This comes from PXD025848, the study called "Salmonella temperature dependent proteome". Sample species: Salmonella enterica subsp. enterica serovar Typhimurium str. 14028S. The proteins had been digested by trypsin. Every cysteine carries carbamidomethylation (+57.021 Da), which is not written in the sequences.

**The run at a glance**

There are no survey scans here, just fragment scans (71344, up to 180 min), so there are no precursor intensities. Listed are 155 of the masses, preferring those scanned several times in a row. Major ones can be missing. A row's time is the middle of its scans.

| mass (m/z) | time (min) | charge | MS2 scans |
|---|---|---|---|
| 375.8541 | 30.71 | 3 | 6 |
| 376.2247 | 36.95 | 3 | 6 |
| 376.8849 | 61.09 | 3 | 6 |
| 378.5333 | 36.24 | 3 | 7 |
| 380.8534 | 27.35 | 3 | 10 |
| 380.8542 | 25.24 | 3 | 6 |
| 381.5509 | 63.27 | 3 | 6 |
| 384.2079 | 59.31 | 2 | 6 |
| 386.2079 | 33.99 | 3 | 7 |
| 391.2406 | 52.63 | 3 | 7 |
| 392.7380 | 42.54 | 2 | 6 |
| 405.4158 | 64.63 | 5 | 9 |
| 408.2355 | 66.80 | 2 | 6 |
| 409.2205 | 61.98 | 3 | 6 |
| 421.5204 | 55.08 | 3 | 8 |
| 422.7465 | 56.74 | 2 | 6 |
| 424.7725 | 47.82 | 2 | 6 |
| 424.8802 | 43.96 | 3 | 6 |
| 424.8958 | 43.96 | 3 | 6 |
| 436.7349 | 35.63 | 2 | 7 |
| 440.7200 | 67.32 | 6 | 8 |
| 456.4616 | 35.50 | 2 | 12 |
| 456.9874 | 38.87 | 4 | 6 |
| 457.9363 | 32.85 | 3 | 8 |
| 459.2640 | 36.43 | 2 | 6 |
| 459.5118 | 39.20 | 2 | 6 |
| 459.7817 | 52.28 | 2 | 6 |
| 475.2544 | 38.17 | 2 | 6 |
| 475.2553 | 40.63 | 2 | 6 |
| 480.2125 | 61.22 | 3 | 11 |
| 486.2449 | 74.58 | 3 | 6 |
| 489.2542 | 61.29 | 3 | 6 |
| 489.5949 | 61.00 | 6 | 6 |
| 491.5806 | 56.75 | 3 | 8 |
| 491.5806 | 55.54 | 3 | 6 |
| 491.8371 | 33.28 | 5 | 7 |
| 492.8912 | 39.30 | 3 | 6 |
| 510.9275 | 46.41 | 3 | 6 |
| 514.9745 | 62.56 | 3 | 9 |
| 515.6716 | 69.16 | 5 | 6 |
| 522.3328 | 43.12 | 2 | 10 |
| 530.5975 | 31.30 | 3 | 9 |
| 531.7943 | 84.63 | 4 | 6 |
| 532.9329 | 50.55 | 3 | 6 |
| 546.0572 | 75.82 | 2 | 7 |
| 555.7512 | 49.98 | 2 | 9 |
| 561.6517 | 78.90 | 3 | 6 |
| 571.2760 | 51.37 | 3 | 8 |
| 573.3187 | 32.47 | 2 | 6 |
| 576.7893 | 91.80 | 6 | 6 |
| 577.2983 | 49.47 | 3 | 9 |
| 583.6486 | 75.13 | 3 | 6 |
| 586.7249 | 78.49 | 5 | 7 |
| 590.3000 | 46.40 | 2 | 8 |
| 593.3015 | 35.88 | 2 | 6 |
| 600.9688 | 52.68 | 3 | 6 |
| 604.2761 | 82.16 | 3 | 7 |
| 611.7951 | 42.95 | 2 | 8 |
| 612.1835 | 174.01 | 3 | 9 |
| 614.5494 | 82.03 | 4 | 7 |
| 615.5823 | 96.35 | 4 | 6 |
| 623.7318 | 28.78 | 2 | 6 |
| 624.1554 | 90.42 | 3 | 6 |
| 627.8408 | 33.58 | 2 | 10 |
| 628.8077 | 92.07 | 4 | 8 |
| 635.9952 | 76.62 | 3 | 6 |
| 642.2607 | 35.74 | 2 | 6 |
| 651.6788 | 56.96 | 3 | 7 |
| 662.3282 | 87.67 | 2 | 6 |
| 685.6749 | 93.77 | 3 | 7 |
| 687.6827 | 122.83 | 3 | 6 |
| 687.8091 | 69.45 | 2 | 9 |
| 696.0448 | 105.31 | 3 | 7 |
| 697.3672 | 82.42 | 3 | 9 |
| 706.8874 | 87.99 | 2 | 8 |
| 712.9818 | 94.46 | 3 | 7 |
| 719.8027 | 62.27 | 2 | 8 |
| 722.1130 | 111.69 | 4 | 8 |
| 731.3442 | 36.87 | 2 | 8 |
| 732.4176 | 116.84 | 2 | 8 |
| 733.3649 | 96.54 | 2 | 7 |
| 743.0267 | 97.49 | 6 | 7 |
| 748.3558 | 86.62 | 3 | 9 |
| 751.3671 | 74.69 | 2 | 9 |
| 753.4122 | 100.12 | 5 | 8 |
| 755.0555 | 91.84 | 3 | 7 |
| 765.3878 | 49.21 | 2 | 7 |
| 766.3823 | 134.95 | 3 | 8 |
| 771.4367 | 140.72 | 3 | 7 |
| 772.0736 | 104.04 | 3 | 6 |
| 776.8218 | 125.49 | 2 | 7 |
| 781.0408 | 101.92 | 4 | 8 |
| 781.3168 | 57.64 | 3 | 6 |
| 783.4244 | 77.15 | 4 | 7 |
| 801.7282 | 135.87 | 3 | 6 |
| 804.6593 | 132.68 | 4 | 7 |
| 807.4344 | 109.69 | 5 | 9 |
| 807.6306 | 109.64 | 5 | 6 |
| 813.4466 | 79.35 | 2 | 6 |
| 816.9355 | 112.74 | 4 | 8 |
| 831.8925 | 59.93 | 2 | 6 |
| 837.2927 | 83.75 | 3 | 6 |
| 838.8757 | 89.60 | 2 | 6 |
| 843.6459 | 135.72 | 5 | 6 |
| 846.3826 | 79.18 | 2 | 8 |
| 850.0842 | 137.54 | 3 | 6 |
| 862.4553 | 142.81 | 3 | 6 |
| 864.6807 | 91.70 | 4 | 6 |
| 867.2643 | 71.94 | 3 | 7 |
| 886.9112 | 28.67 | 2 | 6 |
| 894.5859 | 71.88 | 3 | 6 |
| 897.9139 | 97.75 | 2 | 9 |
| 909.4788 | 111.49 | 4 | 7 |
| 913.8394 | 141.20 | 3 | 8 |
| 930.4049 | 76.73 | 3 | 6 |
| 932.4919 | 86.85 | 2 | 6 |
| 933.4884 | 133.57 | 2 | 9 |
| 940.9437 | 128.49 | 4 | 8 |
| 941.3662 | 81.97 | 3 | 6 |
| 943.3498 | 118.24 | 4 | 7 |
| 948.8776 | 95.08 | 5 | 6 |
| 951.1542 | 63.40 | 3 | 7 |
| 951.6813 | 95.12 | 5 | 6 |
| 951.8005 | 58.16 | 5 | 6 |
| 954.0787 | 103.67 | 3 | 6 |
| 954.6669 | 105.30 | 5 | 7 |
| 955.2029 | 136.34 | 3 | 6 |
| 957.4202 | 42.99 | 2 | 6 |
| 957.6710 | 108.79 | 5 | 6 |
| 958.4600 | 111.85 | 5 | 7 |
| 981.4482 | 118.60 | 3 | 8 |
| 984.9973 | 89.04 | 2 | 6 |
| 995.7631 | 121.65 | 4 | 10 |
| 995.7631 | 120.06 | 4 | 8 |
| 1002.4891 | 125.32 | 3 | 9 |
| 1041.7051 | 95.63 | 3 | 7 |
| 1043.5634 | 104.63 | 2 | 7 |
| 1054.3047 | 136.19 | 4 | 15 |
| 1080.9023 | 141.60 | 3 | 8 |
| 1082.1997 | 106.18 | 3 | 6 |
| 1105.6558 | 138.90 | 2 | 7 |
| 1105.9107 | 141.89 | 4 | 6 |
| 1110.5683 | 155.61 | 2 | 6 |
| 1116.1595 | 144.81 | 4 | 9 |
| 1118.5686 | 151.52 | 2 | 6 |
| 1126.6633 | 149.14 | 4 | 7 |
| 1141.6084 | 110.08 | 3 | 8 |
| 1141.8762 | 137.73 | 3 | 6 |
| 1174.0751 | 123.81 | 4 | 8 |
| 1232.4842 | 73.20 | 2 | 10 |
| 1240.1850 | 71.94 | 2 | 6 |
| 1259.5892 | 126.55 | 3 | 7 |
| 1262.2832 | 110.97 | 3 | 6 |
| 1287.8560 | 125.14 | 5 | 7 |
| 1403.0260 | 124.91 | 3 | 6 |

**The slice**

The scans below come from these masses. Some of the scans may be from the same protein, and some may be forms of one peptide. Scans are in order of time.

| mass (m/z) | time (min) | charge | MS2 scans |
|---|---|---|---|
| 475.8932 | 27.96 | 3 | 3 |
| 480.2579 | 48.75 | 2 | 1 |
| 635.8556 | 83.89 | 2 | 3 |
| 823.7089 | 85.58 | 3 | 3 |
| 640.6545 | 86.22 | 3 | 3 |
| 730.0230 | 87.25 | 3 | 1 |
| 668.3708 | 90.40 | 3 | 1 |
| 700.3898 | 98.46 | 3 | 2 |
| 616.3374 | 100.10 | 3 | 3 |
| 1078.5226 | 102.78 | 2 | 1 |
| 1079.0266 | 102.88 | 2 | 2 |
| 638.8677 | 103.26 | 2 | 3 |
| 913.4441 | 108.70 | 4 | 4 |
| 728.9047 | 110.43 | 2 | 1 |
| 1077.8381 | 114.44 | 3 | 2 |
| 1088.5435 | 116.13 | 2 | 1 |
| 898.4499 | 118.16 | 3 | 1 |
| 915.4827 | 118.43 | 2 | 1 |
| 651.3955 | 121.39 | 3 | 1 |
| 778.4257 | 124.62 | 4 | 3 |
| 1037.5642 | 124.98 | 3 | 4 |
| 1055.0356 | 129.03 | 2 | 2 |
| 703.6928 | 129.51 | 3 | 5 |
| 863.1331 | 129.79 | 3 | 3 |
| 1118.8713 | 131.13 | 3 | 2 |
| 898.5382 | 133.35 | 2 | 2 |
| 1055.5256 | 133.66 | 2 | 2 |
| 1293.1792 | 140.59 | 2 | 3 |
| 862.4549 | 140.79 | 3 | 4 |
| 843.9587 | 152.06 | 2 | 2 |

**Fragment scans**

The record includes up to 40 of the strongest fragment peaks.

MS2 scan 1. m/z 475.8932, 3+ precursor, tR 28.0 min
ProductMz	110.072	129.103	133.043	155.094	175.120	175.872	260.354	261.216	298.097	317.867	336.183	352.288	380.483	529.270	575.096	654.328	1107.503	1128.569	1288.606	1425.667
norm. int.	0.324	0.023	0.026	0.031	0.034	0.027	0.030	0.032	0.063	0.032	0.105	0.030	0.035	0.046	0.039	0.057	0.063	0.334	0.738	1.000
Interpreted peaks: immonium H 110.072 | immonium C(cam) 133.043 | y1 175.120 | b2 298.097 | y5 2+ 336.183 | y9 2+ 529.270 | y5-NH3 654.328 | y10 1128.569 | y11 1288.606 | prec 1425.667
Candidate peptides:
  HCASGIEPNRER (0.90)

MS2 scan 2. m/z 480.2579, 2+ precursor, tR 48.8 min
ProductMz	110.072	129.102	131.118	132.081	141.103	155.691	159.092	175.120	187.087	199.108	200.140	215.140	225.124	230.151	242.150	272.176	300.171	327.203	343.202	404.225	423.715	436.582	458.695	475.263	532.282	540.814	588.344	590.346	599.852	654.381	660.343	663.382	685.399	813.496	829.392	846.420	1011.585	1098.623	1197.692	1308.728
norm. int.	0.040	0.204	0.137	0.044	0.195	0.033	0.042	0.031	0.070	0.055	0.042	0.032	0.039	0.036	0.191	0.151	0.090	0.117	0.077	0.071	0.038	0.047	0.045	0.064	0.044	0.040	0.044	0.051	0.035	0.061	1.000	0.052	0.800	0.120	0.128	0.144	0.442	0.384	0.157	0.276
Interpreted peaks: immonium W 159.092 | y1 175.120 | a2 272.176 | b2 300.171 | y3 404.225 | y7 2+ 423.715 | y4 532.282 | y6 660.343 | y7-NH3 829.392 | y7 846.420
Candidate peptides:
  LWGAQTQR (0.85)
  anything else (0.15)
Probably mixed in: IQVSPTKPLATQR [z=3] - b2 242.150 | y4 475.263 | y5 588.344 | y6 685.399 | y7 813.496 | y10 1098.623 | y11 1197.692

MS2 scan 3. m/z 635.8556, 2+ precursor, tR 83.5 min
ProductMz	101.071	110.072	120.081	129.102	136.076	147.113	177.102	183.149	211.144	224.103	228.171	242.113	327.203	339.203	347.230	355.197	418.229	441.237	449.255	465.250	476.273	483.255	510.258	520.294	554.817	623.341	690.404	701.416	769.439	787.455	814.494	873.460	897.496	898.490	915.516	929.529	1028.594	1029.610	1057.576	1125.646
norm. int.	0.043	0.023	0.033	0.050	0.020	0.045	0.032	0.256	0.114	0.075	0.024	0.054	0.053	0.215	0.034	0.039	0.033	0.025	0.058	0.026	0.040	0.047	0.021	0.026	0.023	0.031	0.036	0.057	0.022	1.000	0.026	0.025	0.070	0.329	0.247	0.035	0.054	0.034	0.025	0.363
Interpreted peaks: immonium Q 101.071 | y1-H2O 129.102 | y1 147.113 | y4 418.229 | y10-H2O 2+ 520.294 | y7 701.416 | y8 814.494 | y9 929.529 | y10 1057.576
Candidate peptides:
  VNQDLGLLAAEK (0.90)
Probably mixed in: GSPIQPTLESLK [z=2] - b3 242.113 | y3 347.230 | b4 355.197 | y4 476.273 | b5 483.255 | y6 690.404 | y7 787.455 | y8 915.516 | y9 1028.594 | y10 1125.646

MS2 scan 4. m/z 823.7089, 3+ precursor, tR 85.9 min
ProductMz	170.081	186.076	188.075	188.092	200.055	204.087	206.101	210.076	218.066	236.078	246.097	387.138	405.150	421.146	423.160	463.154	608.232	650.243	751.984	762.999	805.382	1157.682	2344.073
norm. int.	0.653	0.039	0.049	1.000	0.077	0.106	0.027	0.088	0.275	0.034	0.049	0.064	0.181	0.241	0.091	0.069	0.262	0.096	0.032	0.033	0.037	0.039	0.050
Interpreted peaks: none
Candidate peptides: none found

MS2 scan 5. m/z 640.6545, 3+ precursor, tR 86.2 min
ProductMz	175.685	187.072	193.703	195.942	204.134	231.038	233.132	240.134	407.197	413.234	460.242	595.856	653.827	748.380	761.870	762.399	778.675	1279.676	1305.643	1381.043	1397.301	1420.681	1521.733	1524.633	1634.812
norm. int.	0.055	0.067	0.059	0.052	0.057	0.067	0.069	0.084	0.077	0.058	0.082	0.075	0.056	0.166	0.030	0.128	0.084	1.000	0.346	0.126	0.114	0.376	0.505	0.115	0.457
Interpreted peaks: b2 187.072 | y11 1305.643 | y12 1420.681 | y13 1521.733 | y14 1634.812
Candidate peptides:
  EGVLTDGIQTFPDRTDR (0.90)

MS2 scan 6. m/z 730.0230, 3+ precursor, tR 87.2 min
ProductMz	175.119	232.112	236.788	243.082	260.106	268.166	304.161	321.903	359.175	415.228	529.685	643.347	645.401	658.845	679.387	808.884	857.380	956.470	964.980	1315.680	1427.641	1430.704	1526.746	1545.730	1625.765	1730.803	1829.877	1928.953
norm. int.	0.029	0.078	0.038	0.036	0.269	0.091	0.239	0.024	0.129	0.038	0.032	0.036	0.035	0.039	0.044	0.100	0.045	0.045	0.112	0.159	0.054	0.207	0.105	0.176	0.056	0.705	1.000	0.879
Interpreted peaks: y1 175.119 | a2 232.112 | b2 260.106 | y2 304.161 | b3 359.175 | y15 2+ 808.884 | y18-NH3 2+ 956.470 | y18 2+ 964.980 | y12 1315.680 | y13 1430.704 | y14 1545.730 | y16 1730.803 | y17 1829.877 | y18 1928.953
Candidate peptides:
  VCVVNADDALTMPVRGADER (0.90)

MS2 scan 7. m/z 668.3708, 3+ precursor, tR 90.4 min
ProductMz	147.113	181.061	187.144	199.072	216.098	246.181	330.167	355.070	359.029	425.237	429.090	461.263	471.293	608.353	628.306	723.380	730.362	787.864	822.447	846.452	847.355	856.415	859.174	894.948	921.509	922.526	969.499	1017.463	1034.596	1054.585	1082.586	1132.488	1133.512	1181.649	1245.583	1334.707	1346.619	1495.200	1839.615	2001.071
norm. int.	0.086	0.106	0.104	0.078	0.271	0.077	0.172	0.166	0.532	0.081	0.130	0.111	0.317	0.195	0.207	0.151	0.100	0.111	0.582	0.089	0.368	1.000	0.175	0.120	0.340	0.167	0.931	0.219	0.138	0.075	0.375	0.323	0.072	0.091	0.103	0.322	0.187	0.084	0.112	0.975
Interpreted peaks: y1 147.113 | y2 246.181 | y8 2+ 461.263 | y4 471.293 | y5 608.353 | b5 628.306 | y6 723.380 | y7 822.447 | b7 856.415 | y8 921.509 | b8 969.499 | y9 1034.596 | a9 1054.585 | b9 1082.586 | b10 1181.649
Candidate peptides:
  RQLDDLDLIVVDHPQVK (0.99)
Probably mixed in: SQTIDLTLDGLSCGHCVK [z=3] - b2 216.098 | y7 847.355 | y9 1017.463 | y10 1132.488 | y12 1346.619

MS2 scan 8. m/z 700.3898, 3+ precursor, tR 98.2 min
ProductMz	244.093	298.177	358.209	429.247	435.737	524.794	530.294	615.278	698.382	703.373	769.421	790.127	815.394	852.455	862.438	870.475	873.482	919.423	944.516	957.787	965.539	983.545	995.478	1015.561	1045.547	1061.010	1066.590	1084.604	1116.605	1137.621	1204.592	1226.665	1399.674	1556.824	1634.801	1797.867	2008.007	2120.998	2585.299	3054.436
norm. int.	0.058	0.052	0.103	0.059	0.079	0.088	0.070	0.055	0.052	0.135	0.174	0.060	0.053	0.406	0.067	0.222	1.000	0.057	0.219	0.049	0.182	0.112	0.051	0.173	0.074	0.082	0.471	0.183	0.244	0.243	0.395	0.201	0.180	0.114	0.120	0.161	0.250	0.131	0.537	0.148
Interpreted peaks: y3 358.209 | y4 429.247 | b8 2+ 435.737 | y5 530.294 | b6 698.382 | b7 769.421 | b8-H2O 852.455 | b8 870.475 | y8 873.482 | y9 944.516 | b9-H2O 965.539 | b9 983.545 | y10 1015.561 | b10-H2O 1066.590 | b10 1084.604 | y11 1116.605 | b11-H2O 1137.621 | b12 1226.665
Candidate peptides:
  RVAEELATITAAPFVTAPNK (0.99)
Probably mixed in: TLAAVAHQPLYTTLDPLQSMSREEK [z=4] - y10 1204.592 | y14 1634.801 | y15 1797.867 | y17 2008.007 | y23 2585.299

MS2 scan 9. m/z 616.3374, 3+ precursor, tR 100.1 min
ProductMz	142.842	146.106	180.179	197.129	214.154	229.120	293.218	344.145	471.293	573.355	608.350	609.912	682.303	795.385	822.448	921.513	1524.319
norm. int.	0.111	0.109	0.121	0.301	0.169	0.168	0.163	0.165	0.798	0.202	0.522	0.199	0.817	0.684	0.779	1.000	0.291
Compared with scan 7, this peptide measures about 156.10 Da lighter. Recurring here: that scan's y4, y5, y7 and y8.
Interpreted peaks: a2 214.154 | int LD 229.120 | int LDD 344.145 | y4 471.293 | y5 608.350 | b6-H2O 682.303 | b7-H2O 795.385 | y7 822.448 | y8 921.513
Candidate peptides:
  QLDDLDLIVVDHPQVK (0.90)

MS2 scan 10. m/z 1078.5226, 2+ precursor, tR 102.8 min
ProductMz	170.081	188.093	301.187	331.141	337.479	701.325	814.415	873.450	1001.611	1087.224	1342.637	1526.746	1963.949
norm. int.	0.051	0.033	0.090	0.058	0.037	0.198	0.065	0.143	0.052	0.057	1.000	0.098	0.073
Interpreted peaks: y3 301.187 | b3 331.141 | b7 701.325 | b8 814.415 | y9 873.450 | y13 1342.637 | y15 1526.746
Candidate peptides:
  CGIGEIAIPENEPGSSIMPGK (0.90)

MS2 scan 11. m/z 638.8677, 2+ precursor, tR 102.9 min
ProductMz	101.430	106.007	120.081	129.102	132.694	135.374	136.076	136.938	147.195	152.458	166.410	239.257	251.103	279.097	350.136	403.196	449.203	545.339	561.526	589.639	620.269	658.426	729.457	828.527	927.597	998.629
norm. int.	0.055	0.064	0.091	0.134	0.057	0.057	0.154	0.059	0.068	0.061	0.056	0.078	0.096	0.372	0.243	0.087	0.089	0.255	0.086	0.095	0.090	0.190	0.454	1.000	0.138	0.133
Interpreted peaks: immonium Y 136.076 | a2 251.103 | b2 279.097 | b3 350.136 | b4 449.203 | y5 545.339 | y6 658.426 | y7 729.457 | y8 828.527 | y9 927.597 | y10 998.629
Candidate peptides:
  YDAVVALGTVIR (0.99)

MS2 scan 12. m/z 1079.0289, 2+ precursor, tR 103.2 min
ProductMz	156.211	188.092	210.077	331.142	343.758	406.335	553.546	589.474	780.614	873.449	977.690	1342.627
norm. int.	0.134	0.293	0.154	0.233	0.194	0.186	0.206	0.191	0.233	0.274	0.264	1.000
Interpreted peaks: b3 331.142 | y9 873.449 | y13 1342.627
Candidate peptides:
  CGIGEIAIPENEPGSSIMPGK as its M+1 isotope (0.60)
  anything else (0.40)

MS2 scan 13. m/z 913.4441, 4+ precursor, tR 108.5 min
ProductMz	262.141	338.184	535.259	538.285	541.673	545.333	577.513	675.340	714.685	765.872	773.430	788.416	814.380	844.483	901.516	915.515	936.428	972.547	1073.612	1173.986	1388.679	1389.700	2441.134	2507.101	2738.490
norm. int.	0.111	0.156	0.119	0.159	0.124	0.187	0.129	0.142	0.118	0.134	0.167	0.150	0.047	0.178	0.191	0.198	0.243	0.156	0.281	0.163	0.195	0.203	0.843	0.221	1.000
Interpreted peaks: none
Candidate peptides: no confident match

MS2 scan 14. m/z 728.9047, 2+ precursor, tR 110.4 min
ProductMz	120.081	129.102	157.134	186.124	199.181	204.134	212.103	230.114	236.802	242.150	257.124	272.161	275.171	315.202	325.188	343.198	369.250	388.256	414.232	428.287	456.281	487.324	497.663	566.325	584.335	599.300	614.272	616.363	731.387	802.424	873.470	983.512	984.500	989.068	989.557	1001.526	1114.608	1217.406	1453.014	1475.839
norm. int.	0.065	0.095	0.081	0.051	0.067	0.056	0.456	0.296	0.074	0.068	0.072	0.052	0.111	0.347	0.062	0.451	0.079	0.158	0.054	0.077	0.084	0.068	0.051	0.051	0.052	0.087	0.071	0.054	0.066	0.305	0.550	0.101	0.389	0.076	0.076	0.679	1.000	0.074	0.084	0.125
Interpreted peaks: y1-H2O 129.102 | y2-H2O 186.124 | y2 204.134 | b3-H2O 212.103 | b3 230.114 | int IQ 242.150 | int SAI 272.161 | y3 275.171 | a4 315.202 | b4-H2O 325.188 | b4 343.198 | y4 388.256 | a5 428.287 | b5 456.281 | y5 487.324 | b6-H2O 566.325 | b6 584.335 | y6 616.363 | y7 731.387 | y8 802.424 | y9 873.470 | y10-H2O 983.512 | y10-NH3 984.500 | y10 1001.526 | y11 1114.608
Candidate peptides:
  ASAIIQAADEVLAGK (0.99)

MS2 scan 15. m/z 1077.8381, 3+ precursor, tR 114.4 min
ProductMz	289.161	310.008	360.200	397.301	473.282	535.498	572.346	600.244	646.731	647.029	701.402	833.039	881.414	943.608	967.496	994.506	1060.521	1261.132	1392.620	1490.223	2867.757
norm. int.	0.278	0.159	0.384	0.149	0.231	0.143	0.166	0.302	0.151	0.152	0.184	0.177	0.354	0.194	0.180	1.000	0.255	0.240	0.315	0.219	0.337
Interpreted peaks: y2 289.161 | y3 360.200 | y4 473.282 | y5 572.346 | b5 600.244 | y6 701.402 | b8 881.414 | b9 994.506 | y9 1060.521 | y12 1392.620
Candidate peptides:
  HADEFPLAIWQTGSGTQSNMNMNEVLANR (0.90)

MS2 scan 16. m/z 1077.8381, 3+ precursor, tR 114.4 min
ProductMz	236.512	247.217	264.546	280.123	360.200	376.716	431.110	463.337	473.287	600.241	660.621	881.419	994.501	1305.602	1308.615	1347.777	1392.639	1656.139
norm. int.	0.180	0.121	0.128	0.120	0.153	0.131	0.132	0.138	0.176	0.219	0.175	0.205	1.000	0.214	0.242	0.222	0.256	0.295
Same precursor as scan 15 and at about the same time. Shared peaks include scan 15's b5, b8, b9, y3, y4 and y12.
Interpreted peaks: y3 360.200 | y4 473.287 | b5 600.241 | b8 881.419 | b9 994.501 | y11 1305.602 | y12 1392.639
Candidate peptides:
  HADEFPLAIWQTGSGTQSNMNMNEVLANR (0.90)

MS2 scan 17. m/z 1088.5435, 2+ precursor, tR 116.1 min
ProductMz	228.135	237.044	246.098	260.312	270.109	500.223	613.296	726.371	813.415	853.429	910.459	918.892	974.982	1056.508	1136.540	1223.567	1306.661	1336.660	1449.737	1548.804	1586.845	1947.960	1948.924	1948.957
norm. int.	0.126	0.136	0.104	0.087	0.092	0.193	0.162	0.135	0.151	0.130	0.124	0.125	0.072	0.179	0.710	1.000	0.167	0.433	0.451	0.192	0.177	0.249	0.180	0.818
Interpreted peaks: b2 228.135 | int PGD 270.109 | y18 2+ 974.982 | y10 1136.540 | y11 1223.567 | y12 1336.660 | y13 1449.737 | y14 1548.804 | y18 1948.957
Candidate peptides:
  VQPGDMVLLSPACASLDQFK (0.90)

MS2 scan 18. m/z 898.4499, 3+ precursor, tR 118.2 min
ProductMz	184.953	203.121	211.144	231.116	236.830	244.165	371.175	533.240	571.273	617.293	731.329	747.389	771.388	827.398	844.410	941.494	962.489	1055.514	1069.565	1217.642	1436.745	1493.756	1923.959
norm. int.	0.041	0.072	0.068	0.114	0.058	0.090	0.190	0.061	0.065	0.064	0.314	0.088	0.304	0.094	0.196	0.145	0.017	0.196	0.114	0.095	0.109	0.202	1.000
Interpreted peaks: int PI 211.144 | int PIC 371.175 | y15 2+ 747.389 | y7 771.388 | y9 941.494 | y18 2+ 962.489 | y19 2+ 1055.514 | y10 1069.565 | y14 1436.745 | y15 1493.756 | y18 1923.959
Candidate peptides:
  GGVPICWPWFGPAAQQGLPSHGFAR (0.90)

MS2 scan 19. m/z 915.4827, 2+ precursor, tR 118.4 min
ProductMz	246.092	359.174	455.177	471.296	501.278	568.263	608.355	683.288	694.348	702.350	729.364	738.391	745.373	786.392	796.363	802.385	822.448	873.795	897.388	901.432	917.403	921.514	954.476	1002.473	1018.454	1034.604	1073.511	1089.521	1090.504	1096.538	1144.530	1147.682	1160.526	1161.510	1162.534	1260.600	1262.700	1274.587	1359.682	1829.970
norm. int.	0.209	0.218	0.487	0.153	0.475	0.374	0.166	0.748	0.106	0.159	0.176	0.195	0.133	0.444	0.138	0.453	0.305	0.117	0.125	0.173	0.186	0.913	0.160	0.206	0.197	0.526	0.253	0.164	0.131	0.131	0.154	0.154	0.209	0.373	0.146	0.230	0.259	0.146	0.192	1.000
Compared with scan 9, the neutral mass is about 17.04 Da lighter. The peaks in common include scan 9's y4, y5, y7 and y8.
Interpreted peaks: b4 455.177 | y4 471.296 | b5 568.263 | y5 608.355 | b6 683.288 | b7 796.363 | y7 822.448 | y8 921.514 | y9 1034.604 | y10 1147.682 | y11 1262.700 | b12 1359.682 | prec 1829.970
Candidate peptides:
  [Gln->pyro-Glu]-QLDDLDLIVVDHPQVK (0.90)

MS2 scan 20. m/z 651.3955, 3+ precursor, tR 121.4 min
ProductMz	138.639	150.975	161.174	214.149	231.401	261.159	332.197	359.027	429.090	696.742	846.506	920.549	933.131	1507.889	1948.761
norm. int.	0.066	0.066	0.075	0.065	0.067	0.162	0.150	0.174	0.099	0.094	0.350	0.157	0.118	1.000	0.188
Interpreted peaks: b2 261.159 | b3 332.197 | y15 2+ 846.506 | y13 1507.889
Candidate peptides:
  IFALPVIEQLTPVLSRR (0.40)
  IFALPVIEQITPVLSRR (0.20)
  anything else (0.40)

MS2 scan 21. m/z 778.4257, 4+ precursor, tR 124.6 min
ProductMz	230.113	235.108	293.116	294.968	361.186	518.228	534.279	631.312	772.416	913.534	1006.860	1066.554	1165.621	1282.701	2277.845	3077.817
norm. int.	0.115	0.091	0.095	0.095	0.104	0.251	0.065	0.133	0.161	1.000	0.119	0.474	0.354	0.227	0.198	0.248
Interpreted peaks: int AY 235.108 | int PGAYE 518.228 | b10-NH3 2+ 534.279 | int PGAYEL 631.312 | y15 2+ 772.416 | y9 913.534 | b10-H2O 1066.554 | b11-H2O 1165.621 | b12 1282.701
Candidate peptides:
  IGQVKDDNITVVWVPGAYELPLATEALAK (0.60)
  anything else (0.40)

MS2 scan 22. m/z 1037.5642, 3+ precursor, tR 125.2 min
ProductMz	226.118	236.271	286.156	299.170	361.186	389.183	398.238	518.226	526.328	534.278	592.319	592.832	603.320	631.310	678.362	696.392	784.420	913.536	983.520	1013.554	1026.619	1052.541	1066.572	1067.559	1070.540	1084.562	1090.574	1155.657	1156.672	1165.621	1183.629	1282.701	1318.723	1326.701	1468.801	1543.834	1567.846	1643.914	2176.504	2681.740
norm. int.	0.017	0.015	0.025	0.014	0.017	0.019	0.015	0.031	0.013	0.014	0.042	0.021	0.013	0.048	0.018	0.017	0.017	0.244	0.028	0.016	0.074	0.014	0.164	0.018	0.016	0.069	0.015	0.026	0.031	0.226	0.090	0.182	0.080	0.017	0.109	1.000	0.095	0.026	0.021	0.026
Interpreted peaks: int PGA 226.118 | int VW 286.156 | b3 299.170 | int PGAY 389.183 | b4 398.238 | int PGAYE 518.226 | b5 526.328 | b10-NH3 2+ 534.278 | b11 2+ 592.319 | int PGAYEL 631.310 | b14 2+ 784.420 | y9 913.536 | b9 983.520 | y10 1026.619 | b10 1084.562 | b20-H2O 2+ 1090.574 | y11 1155.657 | b11-H2O 1165.621 | b11 1183.629 | b12 1282.701 | y12 1318.723 | y15 1543.834 | b14 1567.846
Candidate peptides:
  IGQVKDDNITVVWVPGAYELPLATEALAK (0.90)

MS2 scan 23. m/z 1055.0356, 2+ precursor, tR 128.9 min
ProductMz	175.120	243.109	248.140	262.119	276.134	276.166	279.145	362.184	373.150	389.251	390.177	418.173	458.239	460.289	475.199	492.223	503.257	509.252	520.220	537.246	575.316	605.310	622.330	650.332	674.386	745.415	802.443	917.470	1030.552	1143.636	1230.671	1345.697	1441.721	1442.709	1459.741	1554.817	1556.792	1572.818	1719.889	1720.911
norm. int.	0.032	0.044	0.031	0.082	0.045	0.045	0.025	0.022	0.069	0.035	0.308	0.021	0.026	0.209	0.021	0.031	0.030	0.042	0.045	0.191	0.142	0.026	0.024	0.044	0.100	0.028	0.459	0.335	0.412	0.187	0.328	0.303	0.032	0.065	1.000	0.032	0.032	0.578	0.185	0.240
Interpreted peaks: y1 175.120 | int NQ 243.109 | int QF-CO 248.140 | b2 262.119 | int QF 276.134 | y2 276.166 | a3 362.184 | b3-NH3 373.150 | y3 389.251 | b3 390.177 | y4 460.289 | a4 509.252 | b4-NH3 520.220 | b4 537.246 | y5 575.316 | b5 650.332 | y6 674.386 | y7 745.415 | y8 802.443 | y9 917.470 | y10 1030.552 | y11 1143.636 | y12 1230.671 | y13 1345.697 | y14-H2O 1441.721 | y14-NH3 1442.709 | y14 1459.741 | y15-H2O 1554.817 | y15 1572.818 | y16 1719.889
Candidate peptides:
  FNQFINDSLLDGAVDALTR (0.99)

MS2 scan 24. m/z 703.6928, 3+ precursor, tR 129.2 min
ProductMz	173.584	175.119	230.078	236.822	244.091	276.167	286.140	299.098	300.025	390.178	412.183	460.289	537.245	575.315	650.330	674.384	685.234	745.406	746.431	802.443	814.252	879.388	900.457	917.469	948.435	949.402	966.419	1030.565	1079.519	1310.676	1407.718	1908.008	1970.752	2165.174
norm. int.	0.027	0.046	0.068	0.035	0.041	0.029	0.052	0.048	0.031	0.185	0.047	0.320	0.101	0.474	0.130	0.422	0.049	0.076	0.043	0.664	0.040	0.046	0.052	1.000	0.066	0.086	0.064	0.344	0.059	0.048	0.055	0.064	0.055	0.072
The same neutral mass as scan 23, at another charge and at about the same time. The peaks in common include scan 23's b5, y1, y2, y4, y5, y6, y8 and y9.
Interpreted peaks: y1 175.119 | int ND 230.078 | int DGA 244.091 | y2 276.167 | int LDG 286.140 | b3 390.178 | y4 460.289 | b4 537.245 | y5 575.315 | b5 650.330 | y6 674.384 | y8 802.443 | y9 917.469 | b8-NH3 949.402 | b9 1079.519
Candidate peptides:
  FNQFINDSLLDGAVDALTR (0.99)

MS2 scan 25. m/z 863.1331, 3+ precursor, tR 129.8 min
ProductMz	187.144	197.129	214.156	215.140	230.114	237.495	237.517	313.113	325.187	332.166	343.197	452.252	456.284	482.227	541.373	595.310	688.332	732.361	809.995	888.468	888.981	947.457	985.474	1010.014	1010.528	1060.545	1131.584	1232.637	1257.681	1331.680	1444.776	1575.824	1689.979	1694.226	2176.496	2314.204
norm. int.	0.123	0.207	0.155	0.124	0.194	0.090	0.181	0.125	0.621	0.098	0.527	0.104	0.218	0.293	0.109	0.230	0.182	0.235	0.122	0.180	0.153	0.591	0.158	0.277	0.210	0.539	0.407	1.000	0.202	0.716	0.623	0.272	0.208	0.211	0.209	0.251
Interpreted peaks: a2 187.144 | b2-H2O 197.129 | b2 215.140 | int TQ 230.114 | b3-H2O 325.187 | int SLM 332.166 | b3 343.197 | b4 456.284 | y4 482.227 | y5 595.310 | y6 732.361 | y16 2+ 888.468 | y8 947.457 | y18 2+ 1010.014 | y9 1060.545 | y10 1131.584 | y11 1232.637 | y12 1331.680 | y13 1444.776 | y14 1575.824
Candidate peptides:
  ITQLLNESLMLVTALNTHIGYDK (0.99)

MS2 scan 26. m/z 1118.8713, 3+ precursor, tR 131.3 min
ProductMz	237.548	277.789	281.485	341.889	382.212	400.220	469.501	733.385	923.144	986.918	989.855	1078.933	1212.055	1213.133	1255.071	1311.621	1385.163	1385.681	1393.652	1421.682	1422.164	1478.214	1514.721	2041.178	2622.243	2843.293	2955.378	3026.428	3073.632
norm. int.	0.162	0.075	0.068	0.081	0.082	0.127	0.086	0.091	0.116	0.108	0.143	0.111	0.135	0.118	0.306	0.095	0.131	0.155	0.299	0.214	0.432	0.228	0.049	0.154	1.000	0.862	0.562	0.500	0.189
Interpreted peaks: b5-H2O 382.212 | b5 400.220 | b8 733.385 | y22 2+ 1255.071 | y23 2+ 1311.621 | y25 2+ 1421.682 | y26 2+ 1478.214 | y23 2622.243 | y26 2955.378 | b28 3026.428
Candidate peptides:
  ASAVALGYLSDEEFDAWVRPELMVGSMTPGR (0.60)
  anything else (0.40)

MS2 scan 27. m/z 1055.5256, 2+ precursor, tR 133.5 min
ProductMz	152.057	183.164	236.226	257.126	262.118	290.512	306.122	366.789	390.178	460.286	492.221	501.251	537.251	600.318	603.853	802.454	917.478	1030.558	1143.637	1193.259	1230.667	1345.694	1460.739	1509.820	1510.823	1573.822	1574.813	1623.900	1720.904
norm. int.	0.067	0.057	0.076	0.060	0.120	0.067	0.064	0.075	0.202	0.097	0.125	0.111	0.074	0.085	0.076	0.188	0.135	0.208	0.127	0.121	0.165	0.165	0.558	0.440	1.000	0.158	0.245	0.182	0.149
Compared with scan 23, this peptide measures about 0.98 Da heavier. Recurring here: that scan's b4, y4, y8, y9, y10, y11, y12 and y13. Shifted by that mass: that scan's y14 to 1460.739, y15 to 1573.822, y16 to 1720.904.
Interpreted peaks: b2 262.118 | b3 390.178 | y4 460.286 | b4 537.251 | y8 802.454 | y9 917.478 | y10 1030.558 | y11 1143.637 | y12 1230.667 | y13 1345.694 | y14 1460.739 | y15 1573.822 | y15 isotope 1574.813 | y16 1720.904
Candidate peptides:
  FNQFIN[Deamidated]DSLLDGAVDALTR (0.99)

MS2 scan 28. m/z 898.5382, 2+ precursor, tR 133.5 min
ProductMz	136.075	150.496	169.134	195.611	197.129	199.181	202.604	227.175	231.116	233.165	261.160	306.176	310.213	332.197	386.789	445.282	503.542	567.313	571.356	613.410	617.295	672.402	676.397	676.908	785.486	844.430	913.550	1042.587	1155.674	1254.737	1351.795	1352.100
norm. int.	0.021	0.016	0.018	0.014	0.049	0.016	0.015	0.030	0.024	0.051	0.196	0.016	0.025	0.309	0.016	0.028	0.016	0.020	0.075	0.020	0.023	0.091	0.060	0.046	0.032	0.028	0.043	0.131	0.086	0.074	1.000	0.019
Interpreted peaks: int PV-CO 169.134 | int PV 197.129 | a2 233.165 | b2 261.160 | int LPV 310.213 | b3 332.197 | b4 445.282 | int PVIEQ 567.313 | y5 571.356 | y6 672.402 | y12 2+ 676.397 | y7 785.486 | y8 913.550 | y9 1042.587 | y10 1155.674 | y11 1254.737 | y12 1351.795
Candidate peptides:
  IFALPVIEQLTPVLSR (0.80)
  IFALPVIEQITPVLSR (0.20)

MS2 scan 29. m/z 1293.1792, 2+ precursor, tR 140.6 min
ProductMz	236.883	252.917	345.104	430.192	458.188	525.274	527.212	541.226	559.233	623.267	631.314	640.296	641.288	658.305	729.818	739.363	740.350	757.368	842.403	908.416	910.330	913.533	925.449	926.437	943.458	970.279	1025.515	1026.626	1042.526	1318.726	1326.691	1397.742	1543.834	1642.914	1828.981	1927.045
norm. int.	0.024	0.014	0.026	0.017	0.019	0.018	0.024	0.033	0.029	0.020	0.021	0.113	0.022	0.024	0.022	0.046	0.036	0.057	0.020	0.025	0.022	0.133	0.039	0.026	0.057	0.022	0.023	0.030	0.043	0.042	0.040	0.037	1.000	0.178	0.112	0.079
Against scan 22, this peptide measures about 525.33 Da lighter. The peaks in common include that scan's y9, y10, y12 and y15. Moved by the same mass: scan 22's b9 to 458.188 (b4 here), b10 to 559.233 (b5 here), b11 to 658.305 (b6 here), b12 to 757.368 (b7 here), b14 to 1042.526 (b9 here).
Interpreted peaks: b3 345.104 | a4 430.192 | b4 458.188 | b5-H2O 541.226 | b5 559.233 | b6-H2O 640.296 | b6 658.305 | b7-H2O 739.363 | b7-NH3 740.350 | b7 757.368 | y9 913.533 | b8-H2O 925.449 | b8-NH3 926.437 | b8 943.458 | y10 1026.626 | b9 1042.526 | y12 1318.726 | y15 1543.834 | y16 1642.914 | y17 1828.981
Candidate peptides:
  DDNITVVWVPGAYELPLATEALAK (0.90)

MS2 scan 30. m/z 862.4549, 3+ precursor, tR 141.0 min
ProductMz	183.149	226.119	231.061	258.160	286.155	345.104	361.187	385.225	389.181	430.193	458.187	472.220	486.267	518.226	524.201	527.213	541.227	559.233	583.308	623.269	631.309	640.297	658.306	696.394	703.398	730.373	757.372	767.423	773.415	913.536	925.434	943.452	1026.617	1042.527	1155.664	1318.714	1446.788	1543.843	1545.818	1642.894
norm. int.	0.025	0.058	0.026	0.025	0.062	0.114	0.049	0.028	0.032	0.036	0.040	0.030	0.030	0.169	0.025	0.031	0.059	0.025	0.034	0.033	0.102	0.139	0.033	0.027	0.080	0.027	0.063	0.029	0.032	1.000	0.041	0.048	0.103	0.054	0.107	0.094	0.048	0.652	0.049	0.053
Same neutral mass as scan 29, at another charge and at about the same time. The peaks in common include that scan's b7, b8, b9, y9, y10, y12, y15 and y16.
Interpreted peaks: int PGA 226.119 | b2 231.061 | int VW-CO 258.160 | int VW 286.155 | b3 345.104 | int VVW 385.225 | int PGAY 389.181 | a4 430.193 | b4 458.187 | int PGAYE 518.226 | b5-H2O 541.227 | b5 559.233 | int PLATEA 583.308 | int PGAYEL 631.309 | b6-H2O 640.297 | b6 658.306 | y7 703.398 | b7 757.372 | y9 913.536 | b8-H2O 925.434 | b8 943.452 | y10 1026.617 | b9 1042.527 | y11 1155.664 | y12 1318.714 | y14 1446.788 | y15 1543.843 | y16 1642.894
Candidate peptides:
  DDNITVVWVPGAYELPLATEALAK (0.99)

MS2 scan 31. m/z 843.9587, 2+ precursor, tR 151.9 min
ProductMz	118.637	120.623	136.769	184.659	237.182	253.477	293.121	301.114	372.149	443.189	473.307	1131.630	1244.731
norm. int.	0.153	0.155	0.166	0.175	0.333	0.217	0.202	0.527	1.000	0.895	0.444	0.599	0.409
Interpreted peaks: b3 301.114 | b4 372.149 | b5 443.189 | y4 473.307 | y10 1131.630 | y11 1244.731
Candidate peptides:
  [Carbamyl]-GAEAALTALEMINVLK (0.40)
  anything else (0.60)

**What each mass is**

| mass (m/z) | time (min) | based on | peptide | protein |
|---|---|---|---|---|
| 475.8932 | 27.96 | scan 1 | HCASGIEPNRER | fumC |
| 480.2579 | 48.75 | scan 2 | LWGAQTQR | fumC |
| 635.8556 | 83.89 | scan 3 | VNQDLGLLAAEK | fumC |
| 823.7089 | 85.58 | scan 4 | no label | - |
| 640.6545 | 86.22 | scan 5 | EGVLTDGIQTFPDRTDR | yeaD |
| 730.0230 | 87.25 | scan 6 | VCVVNADDALTMPVRGADER | murD |
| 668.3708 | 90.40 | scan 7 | RQLDDLDLIVVDHPQVK | yeaD |
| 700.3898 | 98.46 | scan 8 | RVAEELATITAAPFVTAPNK | fumC |
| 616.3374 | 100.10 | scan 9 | QLDDLDLIVVDHPQVK | yeaD |
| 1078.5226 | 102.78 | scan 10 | CGIGEIAIPENEPGSSIMPGK | fumC |
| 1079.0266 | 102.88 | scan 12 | CGIGEIAIPENEPGSSIMPGK as its M+1 isotope (uncertain) | fumC, if the peptide is right |
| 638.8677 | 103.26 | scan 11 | YDAVVALGTVIR | ribH |
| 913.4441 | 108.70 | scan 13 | no label | - |
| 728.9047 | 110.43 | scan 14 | ASAIIQAADEVLAGK | fumC |
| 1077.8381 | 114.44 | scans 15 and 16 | HADEFPLAIWQTGSGTQSNMNMNEVLANR | fumC |
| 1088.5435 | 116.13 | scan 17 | VQPGDMVLLSPACASLDQFK | murD |
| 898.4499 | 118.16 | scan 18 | GGVPICWPWFGPAAQQGLPSHGFAR | yeaD |
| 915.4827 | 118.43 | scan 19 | [Gln->pyro-Glu]-QLDDLDLIVVDHPQVK | yeaD |
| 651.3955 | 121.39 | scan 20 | IFALPVIEQLTPVLSRR (only a guess) | yeaD, if the peptide is right |
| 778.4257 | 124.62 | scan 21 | IGQVKDDNITVVWVPGAYELPLATEALAK (uncertain) | ribH, if the peptide is right |
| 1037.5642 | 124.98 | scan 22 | IGQVKDDNITVVWVPGAYELPLATEALAK | ribH |
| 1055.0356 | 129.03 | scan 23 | FNQFINDSLLDGAVDALTR | ribH |
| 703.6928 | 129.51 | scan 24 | FNQFINDSLLDGAVDALTR | ribH |
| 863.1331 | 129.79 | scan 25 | ITQLLNESLMLVTALNTHIGYDK | fumC |
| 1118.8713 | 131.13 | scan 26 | ASAVALGYLSDEEFDAWVRPELMVGSMTPGR (uncertain) | fumC, if the peptide is right |
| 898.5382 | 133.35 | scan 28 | IFALPVIEQLTPVLSR (I or L uncertain) | yeaD |
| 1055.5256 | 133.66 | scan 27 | FNQFIN[Deamidated]DSLLDGAVDALTR | ribH |
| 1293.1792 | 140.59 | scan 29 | DDNITVVWVPGAYELPLATEALAK | ribH |
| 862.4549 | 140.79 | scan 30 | DDNITVVWVPGAYELPLATEALAK | ribH |
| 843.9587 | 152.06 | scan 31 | [Carbamyl]-GAEAALTALEMINVLK (only a guess) | ribH, if the peptide is right |

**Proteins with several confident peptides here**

- Scans 1, 2, 3, 8, 10, 14, 15, 16 and 25: 8 peptides of Fumarate hydratase class II (fumC, Q8ZPL7). These scans cover residues 21-28, 58-113, 245-264, 304-324 and 386-420 of its 467 residues. Scans 12 and 26 may belong here too.
- Scans 5, 7, 9, 18, 19 and 28: 5 peptides of Putative glucose-6-phosphate 1-epimerase (yeaD, Q8ZPV9). These scans cover residues 5-37, 75-99 and 193-209 of its 294 residues. Scan 20 may belong here too.
- Scans 6 and 17: 2 peptides of UDP-N-acetylmuramoylalanine--D-glutamate ligase (murD, Q8ZRU4). These scans cover residues 208-227 and 402-421 of its 438 residues.
- Scans 11, 22, 23, 24, 27, 29 and 30: 4 peptides of 6,7-dimethyl-8-ribityllumazine synthase (ribH, P66038). These scans cover residues 22-69 and 73-84 of its 156 residues. Scans 21 and 31 may belong here too.